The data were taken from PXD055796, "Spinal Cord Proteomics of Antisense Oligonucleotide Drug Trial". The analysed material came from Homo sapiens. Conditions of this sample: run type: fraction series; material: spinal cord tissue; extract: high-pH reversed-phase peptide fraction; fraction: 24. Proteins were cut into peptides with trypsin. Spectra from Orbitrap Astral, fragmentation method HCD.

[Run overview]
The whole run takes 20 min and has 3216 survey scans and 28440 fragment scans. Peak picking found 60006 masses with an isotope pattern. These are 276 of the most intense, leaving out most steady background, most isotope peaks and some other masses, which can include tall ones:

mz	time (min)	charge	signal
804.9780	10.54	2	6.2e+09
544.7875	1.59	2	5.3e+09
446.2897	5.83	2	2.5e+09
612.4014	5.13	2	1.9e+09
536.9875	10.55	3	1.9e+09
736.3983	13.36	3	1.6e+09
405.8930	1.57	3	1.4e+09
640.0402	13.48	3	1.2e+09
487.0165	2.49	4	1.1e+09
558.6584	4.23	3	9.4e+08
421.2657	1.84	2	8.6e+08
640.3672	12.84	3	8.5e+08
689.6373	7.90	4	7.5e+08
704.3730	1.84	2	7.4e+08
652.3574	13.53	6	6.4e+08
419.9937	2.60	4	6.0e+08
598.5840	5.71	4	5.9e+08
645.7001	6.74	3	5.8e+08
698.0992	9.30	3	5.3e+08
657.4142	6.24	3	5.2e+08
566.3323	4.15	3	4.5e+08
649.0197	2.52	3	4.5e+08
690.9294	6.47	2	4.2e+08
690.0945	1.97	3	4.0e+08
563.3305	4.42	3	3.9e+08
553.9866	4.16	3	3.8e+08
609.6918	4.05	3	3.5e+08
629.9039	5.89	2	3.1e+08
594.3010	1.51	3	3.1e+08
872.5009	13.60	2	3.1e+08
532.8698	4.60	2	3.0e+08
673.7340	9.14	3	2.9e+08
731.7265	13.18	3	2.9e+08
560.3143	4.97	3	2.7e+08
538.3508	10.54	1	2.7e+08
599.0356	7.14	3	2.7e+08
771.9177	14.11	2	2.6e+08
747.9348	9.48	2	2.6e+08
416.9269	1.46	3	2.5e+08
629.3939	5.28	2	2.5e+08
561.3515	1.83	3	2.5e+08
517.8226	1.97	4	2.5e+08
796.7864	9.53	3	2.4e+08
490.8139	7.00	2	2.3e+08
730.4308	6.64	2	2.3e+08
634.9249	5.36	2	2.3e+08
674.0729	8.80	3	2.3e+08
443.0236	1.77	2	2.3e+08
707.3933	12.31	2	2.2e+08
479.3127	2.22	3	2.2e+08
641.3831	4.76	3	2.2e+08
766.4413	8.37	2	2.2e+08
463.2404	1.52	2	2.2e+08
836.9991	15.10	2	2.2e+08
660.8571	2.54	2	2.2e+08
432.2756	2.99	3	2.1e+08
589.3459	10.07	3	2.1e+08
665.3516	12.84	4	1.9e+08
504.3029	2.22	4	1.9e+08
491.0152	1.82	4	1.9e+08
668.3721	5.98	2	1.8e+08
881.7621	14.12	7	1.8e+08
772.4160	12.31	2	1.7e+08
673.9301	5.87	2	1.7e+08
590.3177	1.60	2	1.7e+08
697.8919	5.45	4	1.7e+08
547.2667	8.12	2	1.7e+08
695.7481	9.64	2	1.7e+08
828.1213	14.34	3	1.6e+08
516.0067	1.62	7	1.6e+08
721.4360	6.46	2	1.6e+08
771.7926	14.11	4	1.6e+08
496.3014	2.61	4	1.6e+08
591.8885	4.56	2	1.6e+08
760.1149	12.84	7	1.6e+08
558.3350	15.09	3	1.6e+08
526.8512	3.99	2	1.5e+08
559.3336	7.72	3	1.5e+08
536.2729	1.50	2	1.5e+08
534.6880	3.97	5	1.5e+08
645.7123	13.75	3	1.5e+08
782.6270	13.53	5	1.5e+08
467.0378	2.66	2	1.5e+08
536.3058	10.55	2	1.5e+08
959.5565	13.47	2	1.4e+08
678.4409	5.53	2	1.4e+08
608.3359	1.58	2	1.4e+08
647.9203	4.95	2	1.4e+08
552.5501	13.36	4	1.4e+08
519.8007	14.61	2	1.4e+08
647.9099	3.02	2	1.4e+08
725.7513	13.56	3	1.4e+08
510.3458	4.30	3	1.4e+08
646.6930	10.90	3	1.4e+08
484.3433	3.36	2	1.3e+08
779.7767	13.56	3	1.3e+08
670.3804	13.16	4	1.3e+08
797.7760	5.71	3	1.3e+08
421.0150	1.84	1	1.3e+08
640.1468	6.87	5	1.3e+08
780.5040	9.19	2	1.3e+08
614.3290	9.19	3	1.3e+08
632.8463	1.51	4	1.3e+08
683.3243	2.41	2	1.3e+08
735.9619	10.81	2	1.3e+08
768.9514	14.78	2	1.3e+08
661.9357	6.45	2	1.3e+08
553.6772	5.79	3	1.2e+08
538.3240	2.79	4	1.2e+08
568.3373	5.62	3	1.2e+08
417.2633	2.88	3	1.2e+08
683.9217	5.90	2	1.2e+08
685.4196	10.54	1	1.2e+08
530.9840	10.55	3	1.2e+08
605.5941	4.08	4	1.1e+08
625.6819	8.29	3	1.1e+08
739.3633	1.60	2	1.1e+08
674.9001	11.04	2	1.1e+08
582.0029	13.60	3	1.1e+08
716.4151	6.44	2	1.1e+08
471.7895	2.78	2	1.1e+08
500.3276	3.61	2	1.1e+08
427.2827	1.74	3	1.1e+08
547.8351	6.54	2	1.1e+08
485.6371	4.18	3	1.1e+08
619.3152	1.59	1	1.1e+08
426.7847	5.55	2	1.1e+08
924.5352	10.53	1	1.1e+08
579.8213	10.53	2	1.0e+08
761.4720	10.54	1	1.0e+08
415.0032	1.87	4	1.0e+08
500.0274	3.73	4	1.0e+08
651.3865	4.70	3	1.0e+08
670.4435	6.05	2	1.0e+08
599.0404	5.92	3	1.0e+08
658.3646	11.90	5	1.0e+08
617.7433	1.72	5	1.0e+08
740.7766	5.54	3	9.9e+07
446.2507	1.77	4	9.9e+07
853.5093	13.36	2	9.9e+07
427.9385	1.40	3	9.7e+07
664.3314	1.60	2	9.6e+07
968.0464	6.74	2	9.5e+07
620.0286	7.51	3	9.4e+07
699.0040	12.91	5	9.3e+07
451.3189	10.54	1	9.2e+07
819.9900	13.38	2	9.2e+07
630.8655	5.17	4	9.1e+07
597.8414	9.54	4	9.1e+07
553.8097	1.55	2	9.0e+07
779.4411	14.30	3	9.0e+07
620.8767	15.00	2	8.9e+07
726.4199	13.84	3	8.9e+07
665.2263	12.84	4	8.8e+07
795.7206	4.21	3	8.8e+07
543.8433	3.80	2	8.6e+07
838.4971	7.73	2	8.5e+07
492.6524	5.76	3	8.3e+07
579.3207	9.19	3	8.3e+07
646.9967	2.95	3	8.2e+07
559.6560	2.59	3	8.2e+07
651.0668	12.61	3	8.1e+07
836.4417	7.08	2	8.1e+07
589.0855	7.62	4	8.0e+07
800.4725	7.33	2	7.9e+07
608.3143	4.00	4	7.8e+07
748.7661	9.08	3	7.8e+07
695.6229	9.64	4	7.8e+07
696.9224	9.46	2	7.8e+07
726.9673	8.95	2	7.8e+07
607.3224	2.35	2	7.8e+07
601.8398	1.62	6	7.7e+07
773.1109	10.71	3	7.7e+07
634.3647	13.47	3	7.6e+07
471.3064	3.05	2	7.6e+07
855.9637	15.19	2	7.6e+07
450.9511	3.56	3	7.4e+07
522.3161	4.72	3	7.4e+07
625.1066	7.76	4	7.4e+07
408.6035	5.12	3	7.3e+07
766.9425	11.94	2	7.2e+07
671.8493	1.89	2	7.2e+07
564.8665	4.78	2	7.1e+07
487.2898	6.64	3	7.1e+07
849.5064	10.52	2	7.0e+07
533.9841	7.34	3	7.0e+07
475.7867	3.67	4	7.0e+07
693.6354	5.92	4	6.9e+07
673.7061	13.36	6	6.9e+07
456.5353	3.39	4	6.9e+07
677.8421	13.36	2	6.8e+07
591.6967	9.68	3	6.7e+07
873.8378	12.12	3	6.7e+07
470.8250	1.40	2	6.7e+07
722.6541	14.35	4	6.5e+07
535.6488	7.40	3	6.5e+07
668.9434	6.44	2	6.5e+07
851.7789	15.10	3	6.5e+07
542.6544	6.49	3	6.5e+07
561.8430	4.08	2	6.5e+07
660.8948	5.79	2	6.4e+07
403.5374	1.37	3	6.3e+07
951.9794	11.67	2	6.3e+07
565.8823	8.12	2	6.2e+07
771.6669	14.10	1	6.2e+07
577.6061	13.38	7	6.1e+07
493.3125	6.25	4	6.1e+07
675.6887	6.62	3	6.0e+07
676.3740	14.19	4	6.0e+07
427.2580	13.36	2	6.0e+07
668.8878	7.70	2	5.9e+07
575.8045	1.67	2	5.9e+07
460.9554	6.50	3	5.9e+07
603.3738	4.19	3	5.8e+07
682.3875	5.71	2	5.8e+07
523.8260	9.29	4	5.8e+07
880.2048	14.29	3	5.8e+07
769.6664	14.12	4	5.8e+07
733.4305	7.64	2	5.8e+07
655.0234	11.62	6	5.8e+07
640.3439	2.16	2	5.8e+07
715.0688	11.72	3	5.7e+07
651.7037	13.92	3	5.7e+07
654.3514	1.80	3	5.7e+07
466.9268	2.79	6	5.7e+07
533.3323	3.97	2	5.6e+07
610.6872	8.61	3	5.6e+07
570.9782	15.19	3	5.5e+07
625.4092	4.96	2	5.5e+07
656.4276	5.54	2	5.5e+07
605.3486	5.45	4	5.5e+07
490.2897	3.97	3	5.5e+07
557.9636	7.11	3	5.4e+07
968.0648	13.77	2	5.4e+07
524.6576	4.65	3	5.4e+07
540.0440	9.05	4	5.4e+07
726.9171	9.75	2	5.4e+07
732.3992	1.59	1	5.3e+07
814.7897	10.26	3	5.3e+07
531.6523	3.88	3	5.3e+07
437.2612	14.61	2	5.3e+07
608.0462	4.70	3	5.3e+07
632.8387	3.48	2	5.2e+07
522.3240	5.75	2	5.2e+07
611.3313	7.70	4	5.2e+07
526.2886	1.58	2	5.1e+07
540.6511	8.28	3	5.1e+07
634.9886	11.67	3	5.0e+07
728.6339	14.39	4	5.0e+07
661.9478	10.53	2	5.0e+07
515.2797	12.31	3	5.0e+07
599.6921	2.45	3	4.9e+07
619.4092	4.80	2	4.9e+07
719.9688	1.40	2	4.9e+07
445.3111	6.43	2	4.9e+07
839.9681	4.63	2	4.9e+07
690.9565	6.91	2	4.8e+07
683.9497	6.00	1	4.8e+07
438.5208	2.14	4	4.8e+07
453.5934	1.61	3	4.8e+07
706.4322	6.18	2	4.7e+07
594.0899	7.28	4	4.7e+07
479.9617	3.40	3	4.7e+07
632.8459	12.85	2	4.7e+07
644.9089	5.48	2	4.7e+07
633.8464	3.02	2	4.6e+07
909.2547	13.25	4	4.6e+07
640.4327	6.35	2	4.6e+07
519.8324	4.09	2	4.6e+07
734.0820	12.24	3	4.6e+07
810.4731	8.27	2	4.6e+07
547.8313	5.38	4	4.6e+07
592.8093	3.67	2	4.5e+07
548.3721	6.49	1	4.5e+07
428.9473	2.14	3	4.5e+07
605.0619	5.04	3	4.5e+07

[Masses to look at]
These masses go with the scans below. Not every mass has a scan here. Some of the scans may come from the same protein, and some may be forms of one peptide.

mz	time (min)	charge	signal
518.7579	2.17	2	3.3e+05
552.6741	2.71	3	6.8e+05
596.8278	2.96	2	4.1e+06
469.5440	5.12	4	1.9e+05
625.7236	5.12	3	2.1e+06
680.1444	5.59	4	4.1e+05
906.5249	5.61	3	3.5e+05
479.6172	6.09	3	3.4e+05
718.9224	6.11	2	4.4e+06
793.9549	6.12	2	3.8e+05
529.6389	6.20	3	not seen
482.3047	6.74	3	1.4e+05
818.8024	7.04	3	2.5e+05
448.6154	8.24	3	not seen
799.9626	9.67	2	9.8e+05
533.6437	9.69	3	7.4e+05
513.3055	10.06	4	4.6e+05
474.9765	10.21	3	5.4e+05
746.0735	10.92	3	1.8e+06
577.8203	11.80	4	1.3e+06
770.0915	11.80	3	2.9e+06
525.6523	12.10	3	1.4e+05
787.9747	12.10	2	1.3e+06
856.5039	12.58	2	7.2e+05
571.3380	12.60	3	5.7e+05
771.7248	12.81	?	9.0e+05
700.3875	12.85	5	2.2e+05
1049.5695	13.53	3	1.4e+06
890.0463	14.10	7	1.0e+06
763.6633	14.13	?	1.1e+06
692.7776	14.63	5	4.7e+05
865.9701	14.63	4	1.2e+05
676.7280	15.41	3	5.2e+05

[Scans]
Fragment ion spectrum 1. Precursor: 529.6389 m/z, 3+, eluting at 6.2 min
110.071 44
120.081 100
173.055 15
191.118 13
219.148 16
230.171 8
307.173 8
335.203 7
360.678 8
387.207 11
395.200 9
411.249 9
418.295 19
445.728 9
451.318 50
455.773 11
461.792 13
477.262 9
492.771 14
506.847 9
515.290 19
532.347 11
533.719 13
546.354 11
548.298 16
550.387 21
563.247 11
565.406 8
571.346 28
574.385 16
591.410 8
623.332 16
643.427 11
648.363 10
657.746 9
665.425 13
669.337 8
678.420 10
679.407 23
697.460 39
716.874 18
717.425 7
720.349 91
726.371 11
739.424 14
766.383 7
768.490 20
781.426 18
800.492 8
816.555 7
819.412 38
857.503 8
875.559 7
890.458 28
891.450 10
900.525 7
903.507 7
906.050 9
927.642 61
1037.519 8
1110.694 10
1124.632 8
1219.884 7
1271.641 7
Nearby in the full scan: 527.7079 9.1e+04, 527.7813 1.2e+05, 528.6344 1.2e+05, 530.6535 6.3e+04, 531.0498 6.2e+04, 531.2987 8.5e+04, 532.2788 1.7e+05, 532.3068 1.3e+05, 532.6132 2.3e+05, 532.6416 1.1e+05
Peptide call: [+304.2071]-DGAGDVAFVK[+304.2071] (prob. 99%)
Protein: Serotransferrin (TF, P02787)
Annotated peaks:
y1 451.318
y2 550.387
y3 697.460
y4 768.490
b2 477.262
b3 548.298
b5 720.349
b6 819.412
b7 890.458
b8 1037.519
imm(F) 120.081

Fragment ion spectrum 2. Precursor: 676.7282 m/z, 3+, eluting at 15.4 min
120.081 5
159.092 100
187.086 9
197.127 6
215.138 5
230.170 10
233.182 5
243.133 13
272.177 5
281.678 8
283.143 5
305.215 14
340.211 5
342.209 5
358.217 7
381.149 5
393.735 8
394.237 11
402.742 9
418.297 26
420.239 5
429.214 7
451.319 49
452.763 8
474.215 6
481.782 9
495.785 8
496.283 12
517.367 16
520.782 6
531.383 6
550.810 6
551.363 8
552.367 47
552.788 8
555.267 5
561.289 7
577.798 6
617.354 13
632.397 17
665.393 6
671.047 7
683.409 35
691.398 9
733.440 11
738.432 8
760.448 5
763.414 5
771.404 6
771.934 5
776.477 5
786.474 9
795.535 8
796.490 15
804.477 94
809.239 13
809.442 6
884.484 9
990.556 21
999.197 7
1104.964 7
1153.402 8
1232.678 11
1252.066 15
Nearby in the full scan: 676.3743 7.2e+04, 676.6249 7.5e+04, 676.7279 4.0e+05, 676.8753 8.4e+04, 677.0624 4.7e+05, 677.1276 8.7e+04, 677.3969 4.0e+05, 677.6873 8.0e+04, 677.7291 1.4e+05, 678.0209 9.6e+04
Peptide call: [+304.2071]-LVDTAWLEIMTK[+304.2071] (prob. 99%)
Protein: Tyrosine-protein kinase BAZ1B (BAZ1B, Q9UIG0)
Annotated peaks:
y1 451.319
y2 552.367
y3 683.409
y3++ 342.209
y4 796.490
b1 418.297
b2 517.367
b3 632.397
b4 733.440
b5 804.477
b6 990.556
b8 1232.678
y3-H2O 665.393
b5-H2O 786.474
a5 776.477
prec-NH3+++ 671.047
int. LE-CO 215.138
int. LE 243.133
int. WLE 429.214
imm(W) 159.092
whole tag 305.215

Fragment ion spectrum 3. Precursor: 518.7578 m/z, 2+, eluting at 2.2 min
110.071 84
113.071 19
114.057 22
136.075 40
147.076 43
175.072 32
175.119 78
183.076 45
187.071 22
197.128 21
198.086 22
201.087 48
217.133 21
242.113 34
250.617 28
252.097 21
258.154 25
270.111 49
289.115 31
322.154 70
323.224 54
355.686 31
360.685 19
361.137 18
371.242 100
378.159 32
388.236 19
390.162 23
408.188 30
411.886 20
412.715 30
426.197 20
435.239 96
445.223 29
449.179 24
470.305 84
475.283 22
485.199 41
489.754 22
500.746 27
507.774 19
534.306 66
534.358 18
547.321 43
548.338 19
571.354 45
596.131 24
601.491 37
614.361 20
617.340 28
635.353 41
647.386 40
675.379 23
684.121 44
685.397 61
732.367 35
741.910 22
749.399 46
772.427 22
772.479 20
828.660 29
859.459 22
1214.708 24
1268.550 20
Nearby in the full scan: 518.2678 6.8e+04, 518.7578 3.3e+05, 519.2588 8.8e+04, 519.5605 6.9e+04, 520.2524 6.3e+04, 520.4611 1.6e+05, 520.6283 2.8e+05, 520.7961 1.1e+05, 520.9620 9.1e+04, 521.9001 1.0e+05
Peptide call: [+42.0106]-ASSNTVLM[+15.9949]R (prob. 99%)
Protein: 3'(2'),5'-bisphosphate nucleotidase 1 (BPNT1, O95861)
Annotated peaks:
y1 175.119
y2 322.154
y3 435.239
y4 534.306
y5 635.353
y6 749.399
b1 114.057
b2 201.087
y2-CH4SO 258.154
y3-CH4SO 371.242
y4-CH4SO 470.305
y5-CH4SO 571.354
y5-H2O 617.340
y6-CH4SO 685.397
y6-NH3 732.367
y7-CH4SO 772.427
y8-CH4SO 859.459
b2-H2O 183.076
b3-H2O 270.111
b5-H2O 485.199
int. SSN 289.115
int. SSNT 390.162

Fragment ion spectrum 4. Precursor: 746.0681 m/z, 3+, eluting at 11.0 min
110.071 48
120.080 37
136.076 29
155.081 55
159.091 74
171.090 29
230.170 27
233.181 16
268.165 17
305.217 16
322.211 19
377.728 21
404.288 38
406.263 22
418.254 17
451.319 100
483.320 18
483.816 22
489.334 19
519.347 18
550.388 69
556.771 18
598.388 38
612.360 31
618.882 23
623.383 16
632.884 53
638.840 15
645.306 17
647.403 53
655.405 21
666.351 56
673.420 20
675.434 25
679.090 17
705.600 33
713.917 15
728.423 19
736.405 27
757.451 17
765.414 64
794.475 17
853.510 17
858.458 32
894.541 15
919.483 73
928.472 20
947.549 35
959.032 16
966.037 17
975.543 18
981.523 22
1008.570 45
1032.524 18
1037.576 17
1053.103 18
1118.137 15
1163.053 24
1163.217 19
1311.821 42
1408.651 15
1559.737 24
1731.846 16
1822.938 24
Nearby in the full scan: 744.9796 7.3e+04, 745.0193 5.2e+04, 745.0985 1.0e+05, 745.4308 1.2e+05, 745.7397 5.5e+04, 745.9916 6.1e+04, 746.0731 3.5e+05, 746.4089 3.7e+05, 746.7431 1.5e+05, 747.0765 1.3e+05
Peptide call: [+304.2071]-VM[+15.9949]DVPGLYC[+57.0215]SGWVK[+304.2071] isolated at M+1 (prob. 50%) or something unlisted (prob. 50%)
Protein: NADPH:adrenodoxin oxidoreductase, mitochondrial (FDXR, P22570), if the peptide is right
Annotated peaks:
y1 451.319
y2 550.388
b1 404.288
b3 666.351
b4 765.414
b6 919.483
int. PGL 268.165
imm(Y) 136.076
imm(W) 159.091
whole tag 305.217

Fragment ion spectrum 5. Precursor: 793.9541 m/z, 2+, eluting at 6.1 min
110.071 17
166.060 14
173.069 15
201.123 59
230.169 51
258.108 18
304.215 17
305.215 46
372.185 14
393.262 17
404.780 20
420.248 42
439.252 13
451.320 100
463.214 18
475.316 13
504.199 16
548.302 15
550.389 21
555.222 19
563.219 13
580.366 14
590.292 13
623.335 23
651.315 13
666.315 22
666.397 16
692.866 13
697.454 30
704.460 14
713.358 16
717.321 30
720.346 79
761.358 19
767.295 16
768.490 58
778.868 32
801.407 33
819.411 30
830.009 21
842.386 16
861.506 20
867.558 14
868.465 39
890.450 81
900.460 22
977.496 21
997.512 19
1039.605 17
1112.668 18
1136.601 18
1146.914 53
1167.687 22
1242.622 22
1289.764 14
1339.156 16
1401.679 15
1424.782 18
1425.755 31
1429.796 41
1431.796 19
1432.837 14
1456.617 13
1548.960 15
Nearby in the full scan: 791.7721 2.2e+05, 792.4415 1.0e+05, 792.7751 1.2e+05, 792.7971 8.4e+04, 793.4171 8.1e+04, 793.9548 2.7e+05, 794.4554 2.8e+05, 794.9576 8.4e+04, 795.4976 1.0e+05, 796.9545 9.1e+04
The same neutral mass as scan 1, in a different charge state and at about the same time. The peaks in common include scan 1's b3, b5, b6, b7, y1, y2, y3 and y4.
Peptide call: [+304.2071]-DGAGDVAFVK[+304.2071] (prob. 99%)
Protein: Serotransferrin (TF, P02787)
Annotated peaks:
y1 451.320
y2 550.389
y3 697.454
y4 768.490
y5 867.558
y7 1039.605
y9 1167.687
b1 420.248
b3 548.302
b5 720.346
b6 819.411
b7 890.450
b9 1136.601
b6-H2O 801.407
whole tag 305.215

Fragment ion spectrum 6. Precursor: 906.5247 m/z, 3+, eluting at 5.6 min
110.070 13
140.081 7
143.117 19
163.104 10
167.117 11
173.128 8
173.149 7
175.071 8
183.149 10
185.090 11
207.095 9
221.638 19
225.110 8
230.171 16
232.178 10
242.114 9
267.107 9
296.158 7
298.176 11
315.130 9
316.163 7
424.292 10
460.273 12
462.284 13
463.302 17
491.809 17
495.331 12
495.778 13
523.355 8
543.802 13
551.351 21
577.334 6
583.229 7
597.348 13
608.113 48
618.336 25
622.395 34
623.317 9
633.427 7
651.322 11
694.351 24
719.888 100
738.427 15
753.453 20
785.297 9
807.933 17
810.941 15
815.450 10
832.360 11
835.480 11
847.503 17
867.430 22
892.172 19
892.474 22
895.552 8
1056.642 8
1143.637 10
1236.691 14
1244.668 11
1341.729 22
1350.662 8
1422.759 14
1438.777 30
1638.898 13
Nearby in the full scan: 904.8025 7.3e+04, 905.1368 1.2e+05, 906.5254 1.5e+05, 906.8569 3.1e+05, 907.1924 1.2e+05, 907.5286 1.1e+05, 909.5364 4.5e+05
Peptide call: [+304.2071]-K[+304.2071]TSGPLSPPTGPPGPAPAGPAVR (prob. 99%)
Protein: Tuberin (TSC2, P49815)
Annotated peaks:
y4++ 221.638
y8 738.427
y9 835.480
y12++ 543.802
y13 1143.637
y14 1244.668
y15 1341.729
y16 1438.777
y16++ 719.888
y18 1638.898
b3++ 463.302
b4++ 491.809
y18-H2O++ 810.941
int. SGP 242.114
int. PPT 296.158
int. PLS 298.176

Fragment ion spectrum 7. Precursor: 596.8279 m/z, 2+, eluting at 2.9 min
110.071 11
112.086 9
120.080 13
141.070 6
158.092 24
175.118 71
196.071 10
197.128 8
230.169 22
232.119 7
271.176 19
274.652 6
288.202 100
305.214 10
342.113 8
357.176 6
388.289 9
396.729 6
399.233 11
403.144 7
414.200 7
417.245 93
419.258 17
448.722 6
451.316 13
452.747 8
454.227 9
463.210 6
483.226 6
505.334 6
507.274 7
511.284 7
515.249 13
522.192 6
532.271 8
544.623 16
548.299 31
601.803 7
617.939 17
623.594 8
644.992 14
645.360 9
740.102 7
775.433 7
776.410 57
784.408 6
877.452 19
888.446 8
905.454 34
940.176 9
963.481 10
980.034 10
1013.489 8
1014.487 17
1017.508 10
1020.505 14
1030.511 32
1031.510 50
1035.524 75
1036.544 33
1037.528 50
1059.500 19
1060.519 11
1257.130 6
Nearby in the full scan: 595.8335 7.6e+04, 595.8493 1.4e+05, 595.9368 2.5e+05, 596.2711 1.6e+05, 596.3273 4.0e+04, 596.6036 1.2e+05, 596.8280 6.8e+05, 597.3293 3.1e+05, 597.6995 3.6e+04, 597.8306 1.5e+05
Peptide call: [+304.2071]-NEIDELR (prob. 98%)
Protein: Microtubule cross-linking factor 3 (MTCL3, Q5TF21)
Annotated peaks:
y1 175.118
y2 288.202
y3 417.245
y4 532.271
y5 645.360
b1 419.258
b2 548.299
b4 776.410
b5 905.454
y1-NH3 158.092
y2-NH3 271.176
y3-H2O 399.233
y4-NH3 515.249
a5 877.452
imm(R-NH3) 112.086
whole tag 305.214

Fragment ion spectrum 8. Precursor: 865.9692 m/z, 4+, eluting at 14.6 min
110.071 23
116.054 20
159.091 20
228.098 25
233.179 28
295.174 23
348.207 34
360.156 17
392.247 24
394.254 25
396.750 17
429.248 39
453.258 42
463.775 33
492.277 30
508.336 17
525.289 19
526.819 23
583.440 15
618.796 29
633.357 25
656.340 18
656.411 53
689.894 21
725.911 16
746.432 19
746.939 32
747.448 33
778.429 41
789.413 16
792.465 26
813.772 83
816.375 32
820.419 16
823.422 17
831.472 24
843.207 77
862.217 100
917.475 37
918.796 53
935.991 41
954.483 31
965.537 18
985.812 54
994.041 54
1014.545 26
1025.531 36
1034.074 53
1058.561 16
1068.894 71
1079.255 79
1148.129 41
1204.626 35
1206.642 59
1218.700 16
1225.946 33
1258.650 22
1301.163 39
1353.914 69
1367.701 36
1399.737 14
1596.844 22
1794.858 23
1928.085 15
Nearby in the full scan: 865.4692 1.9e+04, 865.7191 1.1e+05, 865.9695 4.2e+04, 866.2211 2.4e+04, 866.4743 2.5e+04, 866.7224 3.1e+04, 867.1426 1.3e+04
Peptide call: [+304.2071]-SM[+15.9949]GGK[+304.2071]EDLIWELLNQAQEHFGK[+304.2071] isolated at M+2 (prob. 50%) or something unlisted (prob. 50%)
Protein: Serotransferrin (TF, P02787), if the peptide is right
Annotated peaks:
y2 508.336
y4 792.465
y6++ 525.289
b1 392.247
b9++ 778.429
b11++ 935.991
b7-H2O++ 656.340
imm(H) 110.071
imm(W) 159.091

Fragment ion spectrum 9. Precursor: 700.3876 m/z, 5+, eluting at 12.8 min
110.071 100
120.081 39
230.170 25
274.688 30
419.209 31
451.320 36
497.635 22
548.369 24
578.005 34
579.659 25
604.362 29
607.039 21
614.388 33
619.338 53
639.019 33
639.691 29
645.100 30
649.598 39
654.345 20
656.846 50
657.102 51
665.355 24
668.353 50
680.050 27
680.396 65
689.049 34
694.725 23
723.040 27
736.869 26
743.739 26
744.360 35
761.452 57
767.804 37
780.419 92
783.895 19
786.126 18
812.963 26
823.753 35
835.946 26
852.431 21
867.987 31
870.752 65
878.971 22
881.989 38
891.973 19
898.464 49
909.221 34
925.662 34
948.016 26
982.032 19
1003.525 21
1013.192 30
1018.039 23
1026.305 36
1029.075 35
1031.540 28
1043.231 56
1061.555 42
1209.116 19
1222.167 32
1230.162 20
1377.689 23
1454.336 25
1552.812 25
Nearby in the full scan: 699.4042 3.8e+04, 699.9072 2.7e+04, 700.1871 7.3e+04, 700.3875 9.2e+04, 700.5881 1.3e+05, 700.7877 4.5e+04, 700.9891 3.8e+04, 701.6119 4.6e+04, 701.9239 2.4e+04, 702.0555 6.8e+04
Peptide call: [+304.2071]-FVEIGAHK[+304.2071]DELSFEQFHLFYK[+304.2071] isolated at M+1 (prob. 80%) or something unlisted (prob. 20%)
Protein: 1-phosphatidylinositol 4,5-bisphosphate phosphodiesterase gamma-2 (PLCG2, P16885), if the peptide is right
Annotated peaks:
y1 451.320
y2 614.388
y3 761.452
y11++ 881.989
b3 680.396
b8+++ 497.635
b10++ 867.987
b13+++ 694.725
b15+++ 780.419
imm(H) 110.071
imm(F) 120.081

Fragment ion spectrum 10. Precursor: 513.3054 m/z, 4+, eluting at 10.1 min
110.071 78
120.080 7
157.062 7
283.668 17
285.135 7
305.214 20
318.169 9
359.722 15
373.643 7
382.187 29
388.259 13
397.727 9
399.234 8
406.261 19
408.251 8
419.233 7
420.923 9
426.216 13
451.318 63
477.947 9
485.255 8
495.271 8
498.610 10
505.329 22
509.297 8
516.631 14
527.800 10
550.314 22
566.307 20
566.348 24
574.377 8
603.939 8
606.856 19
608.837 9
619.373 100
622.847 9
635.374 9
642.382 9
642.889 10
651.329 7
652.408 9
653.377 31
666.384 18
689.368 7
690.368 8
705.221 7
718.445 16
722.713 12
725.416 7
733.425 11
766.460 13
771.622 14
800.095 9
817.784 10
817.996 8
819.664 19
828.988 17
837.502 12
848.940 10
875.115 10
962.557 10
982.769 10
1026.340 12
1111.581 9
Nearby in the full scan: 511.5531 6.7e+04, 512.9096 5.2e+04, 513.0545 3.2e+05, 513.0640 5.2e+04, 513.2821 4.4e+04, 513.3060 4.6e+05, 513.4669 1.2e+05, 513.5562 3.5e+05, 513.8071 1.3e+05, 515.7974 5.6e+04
Peptide call: [+304.2071]-TVNVPFHLALSDK[+304.2071] isolated at M+1 (prob. 99%)
Protein: Rab3 GTPase-activating protein non-catalytic subunit (RAB3GAP2, Q9H2M9)
Annotated peaks:
y1 451.318
y2 566.348
y3 653.377
y4 766.460
y5 837.502
y9++ 666.384
b1 406.261
b2 505.329
b3 619.373
b4 718.445
b6 962.557
b7++ 550.314
b8++ 606.856
b9++ 642.382
y3-H2O 635.374
b11-H2O++ 733.425
int. FH 285.135
int. PFH 382.187
int. PFHL 495.271
int. PFHLA 566.307
imm(H) 110.071
imm(F) 120.080
whole tag 305.214
b9++ iso1 642.889

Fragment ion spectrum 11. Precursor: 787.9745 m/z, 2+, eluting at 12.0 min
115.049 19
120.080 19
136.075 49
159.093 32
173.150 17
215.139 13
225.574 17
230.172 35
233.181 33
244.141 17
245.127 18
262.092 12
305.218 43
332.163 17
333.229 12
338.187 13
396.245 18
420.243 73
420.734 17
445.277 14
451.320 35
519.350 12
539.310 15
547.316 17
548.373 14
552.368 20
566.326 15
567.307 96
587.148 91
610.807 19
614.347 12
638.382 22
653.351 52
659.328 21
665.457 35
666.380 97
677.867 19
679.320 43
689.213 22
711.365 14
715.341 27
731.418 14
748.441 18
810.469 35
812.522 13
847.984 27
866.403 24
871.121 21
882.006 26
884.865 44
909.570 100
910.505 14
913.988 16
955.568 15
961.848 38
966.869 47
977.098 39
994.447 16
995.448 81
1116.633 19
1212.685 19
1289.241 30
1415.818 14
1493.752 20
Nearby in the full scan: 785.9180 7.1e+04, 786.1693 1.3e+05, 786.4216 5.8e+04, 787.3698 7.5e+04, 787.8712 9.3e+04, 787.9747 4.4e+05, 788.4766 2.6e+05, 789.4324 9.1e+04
Peptide call: [+304.2071]-DFVPFITK[+304.2071] (prob. 99%)
Protein: Tuberin (TSC2, P49815)
Annotated peaks:
y1 451.320
y2 552.368
y3 665.457
y4 812.522
y5 909.570
b1 420.243
b2 567.307
b3 666.380
b5 910.505
a2 539.310
a3 638.382
imm(F) 120.080
whole tag 305.218

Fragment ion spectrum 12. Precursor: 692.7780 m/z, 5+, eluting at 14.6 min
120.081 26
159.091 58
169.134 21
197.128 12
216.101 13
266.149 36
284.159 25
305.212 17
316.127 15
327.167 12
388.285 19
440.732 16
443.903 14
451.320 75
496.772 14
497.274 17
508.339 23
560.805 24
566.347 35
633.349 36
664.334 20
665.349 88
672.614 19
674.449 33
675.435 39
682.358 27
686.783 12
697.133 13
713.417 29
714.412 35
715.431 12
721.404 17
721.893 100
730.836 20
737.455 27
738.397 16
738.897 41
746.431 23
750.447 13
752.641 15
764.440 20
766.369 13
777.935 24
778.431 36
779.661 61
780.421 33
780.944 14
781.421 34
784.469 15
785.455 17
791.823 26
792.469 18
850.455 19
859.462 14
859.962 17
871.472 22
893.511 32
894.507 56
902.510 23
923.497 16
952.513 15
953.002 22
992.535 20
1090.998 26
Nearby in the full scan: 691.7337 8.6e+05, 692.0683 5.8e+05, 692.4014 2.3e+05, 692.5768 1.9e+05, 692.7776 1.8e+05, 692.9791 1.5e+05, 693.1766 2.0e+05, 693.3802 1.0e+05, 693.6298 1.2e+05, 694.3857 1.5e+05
Peptide call: [+304.2071]-SM[+15.9949]GGK[+304.2071]EDLIWELLNQAQEHFGK[+304.2071] isolated at M+1 (prob. 90%)
Protein: Serotransferrin (TF, P02787)
Annotated peaks:
y1 451.320
y2 508.339
y4 792.469
y7++ 560.805
y10++ 738.397
y12++ 859.462
b7++ 665.349
b8++ 721.893
b9++ 778.431
b10++ 871.472
b12++ 992.535
y12-H2O++ 850.455
imm(F) 120.081
imm(W) 159.091
whole tag 305.212
y10++ iso1 738.897
y12++ iso1 859.962

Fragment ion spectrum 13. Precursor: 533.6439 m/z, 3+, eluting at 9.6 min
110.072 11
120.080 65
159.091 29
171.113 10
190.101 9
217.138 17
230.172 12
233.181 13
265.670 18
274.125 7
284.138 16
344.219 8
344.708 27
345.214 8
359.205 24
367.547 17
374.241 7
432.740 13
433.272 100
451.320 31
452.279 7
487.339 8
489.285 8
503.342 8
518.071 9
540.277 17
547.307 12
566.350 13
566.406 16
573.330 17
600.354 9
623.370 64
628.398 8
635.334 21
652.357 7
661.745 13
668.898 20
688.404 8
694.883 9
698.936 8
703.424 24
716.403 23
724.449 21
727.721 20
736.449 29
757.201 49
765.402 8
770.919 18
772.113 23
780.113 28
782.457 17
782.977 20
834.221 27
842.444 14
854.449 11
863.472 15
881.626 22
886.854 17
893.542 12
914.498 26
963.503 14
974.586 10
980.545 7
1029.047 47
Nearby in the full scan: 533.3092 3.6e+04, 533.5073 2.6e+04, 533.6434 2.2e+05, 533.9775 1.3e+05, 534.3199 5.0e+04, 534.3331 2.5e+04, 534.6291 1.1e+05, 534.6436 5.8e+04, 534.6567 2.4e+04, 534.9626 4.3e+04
Peptide call: [+304.2071]-QPWFLGDK[+304.2071] (prob. 99%)
Protein: Glutathione S-transferase Mu 2 (GSTM2, P28161)
Annotated peaks:
y1 451.320
y2 566.350
y3 623.370
y4 736.449
b1 433.272
b3 716.403
b4 863.472
a3 688.404
imm(F) 120.080
imm(W) 159.091

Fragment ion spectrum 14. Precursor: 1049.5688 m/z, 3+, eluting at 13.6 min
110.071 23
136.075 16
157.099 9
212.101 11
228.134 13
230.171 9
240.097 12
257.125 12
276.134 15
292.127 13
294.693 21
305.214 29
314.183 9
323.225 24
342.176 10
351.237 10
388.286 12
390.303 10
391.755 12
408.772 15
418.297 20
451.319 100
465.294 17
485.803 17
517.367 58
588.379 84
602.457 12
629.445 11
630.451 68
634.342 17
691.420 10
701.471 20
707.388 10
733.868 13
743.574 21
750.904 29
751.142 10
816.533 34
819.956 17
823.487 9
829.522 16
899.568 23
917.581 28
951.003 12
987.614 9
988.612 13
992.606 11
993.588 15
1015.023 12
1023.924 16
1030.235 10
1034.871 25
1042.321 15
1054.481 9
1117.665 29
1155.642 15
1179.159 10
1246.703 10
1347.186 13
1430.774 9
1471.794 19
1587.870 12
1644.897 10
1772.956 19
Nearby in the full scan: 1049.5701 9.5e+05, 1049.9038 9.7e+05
Peptide call: [+304.2071]-LVLWTAEEQGGVGAFQYYQLHK[+304.2071] isolated at M+1 (prob. 99%)
Protein: Carboxypeptidase Q (CPQ, Q9Y646)
Annotated peaks:
y1 451.319
y2 588.379
y2++ 294.693
y3 701.471
y3++ 351.237
y4 829.522
y6 1155.642
y8 1430.774
y15++ 1015.023
b1 418.297
b2 517.367
b3 630.451
b4 816.533
b5 917.581
b6 988.612
b7 1117.665
b8 1246.703
b12 1587.870
b13 1644.897
y8-NH3++ 707.388
b5-H2O 899.568
b11-NH3 1471.794
a1 390.303
a3 602.457
int. VGA 228.134
int. FQ 276.134
int. QY 292.127
int. QGGV 342.176
imm(H) 110.071
imm(Y) 136.075
whole tag 305.214

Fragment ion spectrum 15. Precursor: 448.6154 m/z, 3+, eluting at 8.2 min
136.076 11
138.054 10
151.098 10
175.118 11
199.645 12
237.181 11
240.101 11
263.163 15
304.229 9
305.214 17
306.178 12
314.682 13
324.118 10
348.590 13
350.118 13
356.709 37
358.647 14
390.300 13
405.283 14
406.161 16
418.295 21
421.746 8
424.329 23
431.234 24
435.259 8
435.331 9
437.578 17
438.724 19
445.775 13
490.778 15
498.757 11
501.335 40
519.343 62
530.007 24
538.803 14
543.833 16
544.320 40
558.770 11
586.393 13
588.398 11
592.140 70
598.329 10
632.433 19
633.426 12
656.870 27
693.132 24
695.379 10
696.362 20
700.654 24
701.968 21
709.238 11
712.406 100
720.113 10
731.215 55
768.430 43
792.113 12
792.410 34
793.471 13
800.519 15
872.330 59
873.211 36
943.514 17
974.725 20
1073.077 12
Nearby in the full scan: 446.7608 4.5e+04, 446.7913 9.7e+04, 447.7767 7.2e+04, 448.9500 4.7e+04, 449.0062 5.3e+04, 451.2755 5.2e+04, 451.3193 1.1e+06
Peptide call: [+304.2071]-LTLPALQQR (prob. 99%)
Protein: Histone deacetylase 4 (HDAC4, P56524)
Annotated peaks:
y1 175.118
y3 431.234
y4 544.320
y6 712.406
y6++ 356.709
b1 418.295
b2 519.343
b3 632.433
b5 800.519
y5-NH3 598.329
y6-NH3 695.379
b2-H2O 501.335
a1 390.300
whole tag 305.214

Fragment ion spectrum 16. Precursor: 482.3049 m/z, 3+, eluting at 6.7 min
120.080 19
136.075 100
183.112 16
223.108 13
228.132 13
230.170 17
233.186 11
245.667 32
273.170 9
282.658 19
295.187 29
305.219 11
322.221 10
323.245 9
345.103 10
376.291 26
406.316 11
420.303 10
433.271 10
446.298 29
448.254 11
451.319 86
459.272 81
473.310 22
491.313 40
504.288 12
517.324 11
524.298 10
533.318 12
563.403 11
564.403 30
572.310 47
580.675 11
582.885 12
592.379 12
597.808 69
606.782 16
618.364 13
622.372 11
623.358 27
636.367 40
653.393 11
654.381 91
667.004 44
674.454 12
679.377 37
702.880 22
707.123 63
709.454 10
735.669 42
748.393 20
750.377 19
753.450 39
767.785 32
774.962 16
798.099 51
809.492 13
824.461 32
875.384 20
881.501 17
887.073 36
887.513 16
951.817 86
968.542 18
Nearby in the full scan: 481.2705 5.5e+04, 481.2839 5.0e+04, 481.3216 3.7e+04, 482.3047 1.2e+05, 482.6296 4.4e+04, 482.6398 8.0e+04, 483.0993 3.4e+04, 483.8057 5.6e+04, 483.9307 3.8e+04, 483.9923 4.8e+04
Peptide call: [+304.2071]-VSYVQLK[+304.2071] (prob. 95%)
Protein: Desmoplakin (DSP, P15924)
Annotated peaks:
y1 451.319
y2 564.403
b2 491.313
b3 654.381
b4 753.450
b5 881.501
y3-H2O 674.454
b3-H2O 636.367
a1 376.291
imm(Y) 136.075

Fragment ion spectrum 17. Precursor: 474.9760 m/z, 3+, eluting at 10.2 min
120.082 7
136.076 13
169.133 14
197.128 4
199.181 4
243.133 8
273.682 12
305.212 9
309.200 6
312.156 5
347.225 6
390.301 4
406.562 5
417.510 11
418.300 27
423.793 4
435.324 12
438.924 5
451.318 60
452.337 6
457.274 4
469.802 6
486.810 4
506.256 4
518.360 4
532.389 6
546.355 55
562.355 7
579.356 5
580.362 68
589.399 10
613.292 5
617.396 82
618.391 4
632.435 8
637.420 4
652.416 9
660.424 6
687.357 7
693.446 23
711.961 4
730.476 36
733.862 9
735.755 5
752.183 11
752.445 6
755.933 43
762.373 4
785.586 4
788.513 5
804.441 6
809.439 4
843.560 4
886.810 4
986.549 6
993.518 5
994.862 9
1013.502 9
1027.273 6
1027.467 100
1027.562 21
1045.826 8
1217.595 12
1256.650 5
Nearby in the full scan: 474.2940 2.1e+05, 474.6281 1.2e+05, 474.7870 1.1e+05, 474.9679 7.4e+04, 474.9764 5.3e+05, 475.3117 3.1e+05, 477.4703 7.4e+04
Peptide call: [+304.2071]-IQAILEK[+304.2071] (prob. 50%) or [+304.2071]-LQALLEK[+304.2071] (prob. 50%)
The I/L forms fit the peaks equally well.
Protein: Rab3 GTPase-activating protein non-catalytic subunit (RAB3GAP2, Q9H2M9) (or a close relative)
Annotated peaks (best match):
y1 451.318
y2 580.362
y3 693.446
y3++ 347.225
b1 418.300
b2 546.355
b3 617.396
b4 730.476
b5 843.560
y2-H2O 562.355
y4-H2O 788.513
a1 390.301
a2 518.360
a3 589.399
prec++ 711.961
int. LE 243.133
whole tag 305.212

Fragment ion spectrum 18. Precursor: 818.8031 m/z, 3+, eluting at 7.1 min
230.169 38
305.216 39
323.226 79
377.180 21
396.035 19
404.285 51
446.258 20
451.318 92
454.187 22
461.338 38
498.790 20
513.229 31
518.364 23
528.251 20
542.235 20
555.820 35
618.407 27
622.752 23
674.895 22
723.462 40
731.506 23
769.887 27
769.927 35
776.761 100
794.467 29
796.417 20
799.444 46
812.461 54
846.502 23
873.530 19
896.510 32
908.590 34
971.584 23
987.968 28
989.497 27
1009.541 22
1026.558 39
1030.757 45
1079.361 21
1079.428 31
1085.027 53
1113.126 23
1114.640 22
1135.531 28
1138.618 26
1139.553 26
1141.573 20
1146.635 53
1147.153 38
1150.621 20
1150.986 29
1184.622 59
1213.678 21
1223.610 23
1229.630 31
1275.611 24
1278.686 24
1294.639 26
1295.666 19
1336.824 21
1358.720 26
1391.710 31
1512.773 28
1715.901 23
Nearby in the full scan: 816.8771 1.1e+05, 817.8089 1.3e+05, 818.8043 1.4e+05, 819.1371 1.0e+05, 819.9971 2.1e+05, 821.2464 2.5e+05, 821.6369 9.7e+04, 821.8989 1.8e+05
Peptide call: [+304.2071]-ALAAK[+304.2071]PGLDTYSLGGGGAAR (prob. 60%) or [+304.2071]-RNC[+57.0215]TLVTEFILLGLTSRR isolated at M+1 (prob. 10%) or something unlisted (prob. 30%)
The evidence is split between these peptides.
Protein: Alpha-N-acetylglucosaminidase (NAGLU, P54802), if the peptide is right
Annotated peaks (best match):
y14 1294.639
y15 1391.710
b9++ 723.462
y7-NH3 528.251
b11-H2O++ 846.502
a2 461.338
whole tag 305.216

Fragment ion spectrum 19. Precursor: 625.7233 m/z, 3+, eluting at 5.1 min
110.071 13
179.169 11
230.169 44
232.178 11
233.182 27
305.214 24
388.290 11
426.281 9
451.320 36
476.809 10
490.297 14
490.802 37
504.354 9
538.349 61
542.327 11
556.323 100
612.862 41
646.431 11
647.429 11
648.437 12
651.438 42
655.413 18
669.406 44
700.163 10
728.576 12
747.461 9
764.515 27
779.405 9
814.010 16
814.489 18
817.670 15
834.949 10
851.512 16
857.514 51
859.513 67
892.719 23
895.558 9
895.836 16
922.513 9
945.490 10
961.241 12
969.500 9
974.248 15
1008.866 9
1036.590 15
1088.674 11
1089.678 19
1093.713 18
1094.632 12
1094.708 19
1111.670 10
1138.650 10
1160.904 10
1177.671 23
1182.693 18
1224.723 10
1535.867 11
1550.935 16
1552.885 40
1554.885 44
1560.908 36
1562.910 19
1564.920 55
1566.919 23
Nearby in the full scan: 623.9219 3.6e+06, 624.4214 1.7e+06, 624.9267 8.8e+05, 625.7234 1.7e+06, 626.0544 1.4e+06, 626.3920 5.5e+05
Peptide call: [+304.2071]-K[+304.2071]NEMLLSK[+304.2071] (prob. 99%)
Protein: Coiled-coil domain-containing protein 93 (CCDC93, Q567U6)
Annotated peaks:
y1 451.320
y2 538.349
y3 651.438
y4 764.515
y5 895.558
y7 1138.650
b2++ 426.281
b3++ 490.802
b4++ 556.323
b5 1224.723
b5++ 612.862
b6++ 669.406
whole tag 305.214

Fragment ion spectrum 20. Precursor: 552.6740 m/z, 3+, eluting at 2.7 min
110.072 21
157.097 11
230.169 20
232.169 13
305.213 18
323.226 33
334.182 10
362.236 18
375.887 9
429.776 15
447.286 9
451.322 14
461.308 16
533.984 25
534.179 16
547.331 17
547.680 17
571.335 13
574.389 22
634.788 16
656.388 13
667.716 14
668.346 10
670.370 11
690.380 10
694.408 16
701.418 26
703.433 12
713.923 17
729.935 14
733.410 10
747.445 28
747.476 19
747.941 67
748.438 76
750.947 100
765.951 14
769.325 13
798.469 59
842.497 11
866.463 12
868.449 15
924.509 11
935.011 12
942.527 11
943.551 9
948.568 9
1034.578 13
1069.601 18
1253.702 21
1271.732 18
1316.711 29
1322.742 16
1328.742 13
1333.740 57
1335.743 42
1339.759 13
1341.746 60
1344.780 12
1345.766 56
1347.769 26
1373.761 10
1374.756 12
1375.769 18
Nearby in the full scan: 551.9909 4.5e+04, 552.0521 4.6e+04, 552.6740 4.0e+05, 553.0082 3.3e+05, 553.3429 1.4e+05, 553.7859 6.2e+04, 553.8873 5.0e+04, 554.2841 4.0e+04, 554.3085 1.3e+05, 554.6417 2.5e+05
Peptide call: [+304.2071]-GVLQRPSYK[+304.2071] (prob. 90%)
Protein: Segment polarity protein dishevelled homolog DVL-3 (DVL3, Q92997)
Annotated peaks:
y1 451.322
y3 701.418
y4 798.469
b1 362.236
b2 461.308
b3 574.389
b5++ 429.776
whole tag 305.213

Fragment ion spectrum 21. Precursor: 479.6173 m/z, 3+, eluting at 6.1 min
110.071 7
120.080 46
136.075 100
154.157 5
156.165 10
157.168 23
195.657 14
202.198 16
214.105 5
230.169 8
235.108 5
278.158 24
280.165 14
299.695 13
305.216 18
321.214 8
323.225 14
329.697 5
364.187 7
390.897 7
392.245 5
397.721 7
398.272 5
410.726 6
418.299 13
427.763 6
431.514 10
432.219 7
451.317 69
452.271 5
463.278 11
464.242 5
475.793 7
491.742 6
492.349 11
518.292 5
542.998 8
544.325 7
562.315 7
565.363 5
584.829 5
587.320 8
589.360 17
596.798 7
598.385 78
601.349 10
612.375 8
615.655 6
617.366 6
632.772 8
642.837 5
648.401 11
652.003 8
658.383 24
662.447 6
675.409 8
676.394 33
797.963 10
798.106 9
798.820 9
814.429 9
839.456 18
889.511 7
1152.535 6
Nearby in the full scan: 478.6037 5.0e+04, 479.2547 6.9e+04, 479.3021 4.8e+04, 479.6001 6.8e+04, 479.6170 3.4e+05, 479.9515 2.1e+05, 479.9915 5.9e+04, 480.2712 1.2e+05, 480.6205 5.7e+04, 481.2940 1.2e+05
Peptide call: [+304.2071]-IGNSYFK[+304.2071] (prob. 95%)
Protein: Stress-induced-phosphoprotein 1 (STIP1, P31948)
Annotated peaks:
y1 451.317
y2 598.385
y2++ 299.695
b1 418.299
b3 589.360
b4 676.394
b5 839.456
b4-H2O 658.383
a4 648.401
imm(F) 120.080
imm(Y) 136.075

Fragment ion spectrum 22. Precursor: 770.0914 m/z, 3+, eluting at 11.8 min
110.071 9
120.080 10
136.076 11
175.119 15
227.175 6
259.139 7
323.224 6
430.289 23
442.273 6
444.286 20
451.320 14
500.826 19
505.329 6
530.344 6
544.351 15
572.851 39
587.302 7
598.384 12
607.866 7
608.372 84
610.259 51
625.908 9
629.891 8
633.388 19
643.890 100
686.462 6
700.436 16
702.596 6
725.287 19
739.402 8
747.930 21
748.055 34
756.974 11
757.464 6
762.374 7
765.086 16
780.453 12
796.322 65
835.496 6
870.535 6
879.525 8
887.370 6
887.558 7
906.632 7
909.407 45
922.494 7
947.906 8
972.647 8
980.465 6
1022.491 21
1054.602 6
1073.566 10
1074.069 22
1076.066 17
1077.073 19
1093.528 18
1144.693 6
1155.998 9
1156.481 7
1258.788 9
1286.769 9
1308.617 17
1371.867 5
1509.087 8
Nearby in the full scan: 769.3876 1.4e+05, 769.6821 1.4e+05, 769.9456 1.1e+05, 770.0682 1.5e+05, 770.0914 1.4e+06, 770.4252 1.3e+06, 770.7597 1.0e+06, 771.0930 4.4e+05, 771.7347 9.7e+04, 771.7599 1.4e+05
Peptide call: [+304.2071]-RLEAIISGAALLADSSC[+57.0215]TR (prob. 99%)
Protein: Catenin alpha-3 (CTNNA3, Q9UI47)
Annotated peaks:
y1 175.119
y5 610.259
y6 725.287
y7 796.322
y8 909.407
y9 1022.491
y10 1093.528
y13 1308.617
b5 887.558
b5++ 444.286
b6++ 500.826
b8 1144.693
b8++ 572.851
b9++ 608.372
b10 1286.769
b10++ 643.890
b11++ 700.436
b12++ 756.974
y2-NH3 259.139
b5-NH3 870.535
int. II 227.175

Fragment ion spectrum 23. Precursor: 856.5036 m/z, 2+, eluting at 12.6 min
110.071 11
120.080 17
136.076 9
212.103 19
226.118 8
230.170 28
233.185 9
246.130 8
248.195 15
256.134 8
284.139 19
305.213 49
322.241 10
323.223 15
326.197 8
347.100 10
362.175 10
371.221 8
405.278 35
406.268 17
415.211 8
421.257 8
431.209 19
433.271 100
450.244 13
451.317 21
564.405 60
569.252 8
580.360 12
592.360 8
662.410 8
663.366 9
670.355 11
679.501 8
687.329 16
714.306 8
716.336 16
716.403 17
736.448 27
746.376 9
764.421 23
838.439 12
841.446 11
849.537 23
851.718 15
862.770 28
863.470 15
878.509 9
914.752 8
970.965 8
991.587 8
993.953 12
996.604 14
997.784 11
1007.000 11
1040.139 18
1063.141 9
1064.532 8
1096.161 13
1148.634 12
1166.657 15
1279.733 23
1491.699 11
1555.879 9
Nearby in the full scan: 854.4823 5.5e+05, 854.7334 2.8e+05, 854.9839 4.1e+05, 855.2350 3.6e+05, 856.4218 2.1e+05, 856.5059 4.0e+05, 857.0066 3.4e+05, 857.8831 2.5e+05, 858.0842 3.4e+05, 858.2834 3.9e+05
Relative to scan 13, this peptide measures about 113.08 Da heavier. Shared peaks include scan 13's b1, b3 and b4. Moved by the same mass: that scan's y1 to 564.405 (y2 here), y3 to 736.448 (y4 here), y4 to 849.537 (y5 here).
Peptide call: [+304.2071]-QPWFLGDK[+304.2071]I (prob. 98%)
Protein: Glutathione S-transferase Mu 2 (GSTM2, P28161)
Annotated peaks:
y2 564.405
y4 736.448
y5 849.537
y6 996.604
y8 1279.733
b1 433.271
b3 716.403
b4 863.470
y3-NH3 662.410
a1 405.278
int. PWF 431.209
int. PWFLGD 716.336
imm(F) 120.080
whole tag 305.213

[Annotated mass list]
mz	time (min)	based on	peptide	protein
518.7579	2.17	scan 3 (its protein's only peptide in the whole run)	[+42.0106]-ASSNTVLM[+15.9949]R	BPNT1 (rests on one peptide)
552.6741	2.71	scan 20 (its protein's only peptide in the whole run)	[+304.2071]-GVLQRPSYK[+304.2071]	DVL3 (rests on one peptide)
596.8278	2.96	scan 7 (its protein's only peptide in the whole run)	[+304.2071]-NEIDELR	MTCL3 (rests on one peptide)
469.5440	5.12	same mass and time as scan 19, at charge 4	[+304.2071]-K[+304.2071]NEMLLSK[+304.2071]	CCDC93
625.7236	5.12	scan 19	[+304.2071]-K[+304.2071]NEMLLSK[+304.2071]	CCDC93
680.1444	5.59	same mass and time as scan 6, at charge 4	[+304.2071]-K[+304.2071]TSGPLSPPTGPPGPAPAGPAVR	TSC2
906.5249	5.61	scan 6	[+304.2071]-K[+304.2071]TSGPLSPPTGPPGPAPAGPAVR	TSC2
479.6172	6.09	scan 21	[+304.2071]-IGNSYFK[+304.2071]	STIP1
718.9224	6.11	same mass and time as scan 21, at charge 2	[+304.2071]-IGNSYFK[+304.2071]	STIP1
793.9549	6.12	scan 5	[+304.2071]-DGAGDVAFVK[+304.2071]	TF
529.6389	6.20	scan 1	[+304.2071]-DGAGDVAFVK[+304.2071]	TF
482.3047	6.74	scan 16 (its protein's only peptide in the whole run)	[+304.2071]-VSYVQLK[+304.2071]	DSP (rests on one peptide)
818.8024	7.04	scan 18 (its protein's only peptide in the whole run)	[+304.2071]-ALAAK[+304.2071]PGLDTYSLGGGGAAR (uncertain)	NAGLU, if the peptide is right (rests on one peptide)
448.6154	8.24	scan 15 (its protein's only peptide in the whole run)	[+304.2071]-LTLPALQQR	HDAC4 (rests on one peptide)
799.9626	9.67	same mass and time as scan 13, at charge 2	[+304.2071]-QPWFLGDK[+304.2071]	GSTM2
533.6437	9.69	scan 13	[+304.2071]-QPWFLGDK[+304.2071]	GSTM2
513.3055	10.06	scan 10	[+304.2071]-TVNVPFHLALSDK[+304.2071] isolated at M+1	RAB3GAP2
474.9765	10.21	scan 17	[+304.2071]-IQAILEK[+304.2071] (I or L uncertain)	RAB3GAP2 (or a close relative)
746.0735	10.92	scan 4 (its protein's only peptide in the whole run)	[+304.2071]-VM[+15.9949]DVPGLYC[+57.0215]SGWVK[+304.2071] isolated at M+1 (uncertain)	FDXR, if the peptide is right (rests on one peptide)
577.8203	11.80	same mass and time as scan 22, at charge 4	[+304.2071]-RLEAIISGAALLADSSC[+57.0215]TR	CTNNA3
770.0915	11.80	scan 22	[+304.2071]-RLEAIISGAALLADSSC[+57.0215]TR	CTNNA3
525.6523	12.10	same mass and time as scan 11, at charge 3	[+304.2071]-DFVPFITK[+304.2071]	TSC2
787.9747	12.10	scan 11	[+304.2071]-DFVPFITK[+304.2071]	TSC2
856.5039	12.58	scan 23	[+304.2071]-QPWFLGDK[+304.2071]I	GSTM2
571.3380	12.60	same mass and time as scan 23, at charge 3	[+304.2071]-QPWFLGDK[+304.2071]I	GSTM2
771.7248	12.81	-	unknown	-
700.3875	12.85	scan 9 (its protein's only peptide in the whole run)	[+304.2071]-FVEIGAHK[+304.2071]DELSFEQFHLFYK[+304.2071] isolated at M+1 (uncertain)	PLCG2, if the peptide is right (rests on one peptide)
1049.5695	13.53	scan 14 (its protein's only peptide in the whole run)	[+304.2071]-LVLWTAEEQGGVGAFQYYQLHK[+304.2071] isolated at M+1	CPQ (rests on one peptide)
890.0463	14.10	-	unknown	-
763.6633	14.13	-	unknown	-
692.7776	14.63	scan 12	[+304.2071]-SM[+15.9949]GGK[+304.2071]EDLIWELLNQAQEHFGK[+304.2071] isolated at M+1	TF
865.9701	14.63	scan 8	[+304.2071]-SM[+15.9949]GGK[+304.2071]EDLIWELLNQAQEHFGK[+304.2071] isolated at M+2 (only a guess)	TF, if the peptide is right
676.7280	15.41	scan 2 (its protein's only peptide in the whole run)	[+304.2071]-LVDTAWLEIMTK[+304.2071]	BAZ1B (rests on one peptide)

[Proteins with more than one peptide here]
- Scans 1, 5 and 12: 2 peptides of Serotransferrin (TF, P02787). These scans cover residues 216-225 and 274-295 of its 698 residues. Scan 8 may belong here too.
- Scans 6 and 11: 2 peptides of Tuberin (TSC2, P49815). These scans cover residues 658-680 and 907-914 of its 1807 residues.
- Scans 10 and 17: 2 peptides of Rab3 GTPase-activating protein non-catalytic subunit (RAB3GAP2, Q9H2M9). These scans cover residues 534-546 and 682-688 of its 1393 residues. 1 of the peptides could also come from a close relative.
- Scans 13 and 23: 2 peptides of Glutathione S-transferase Mu 2 (GSTM2, P28161). These scans cover residues 145-153 of its 218 residues.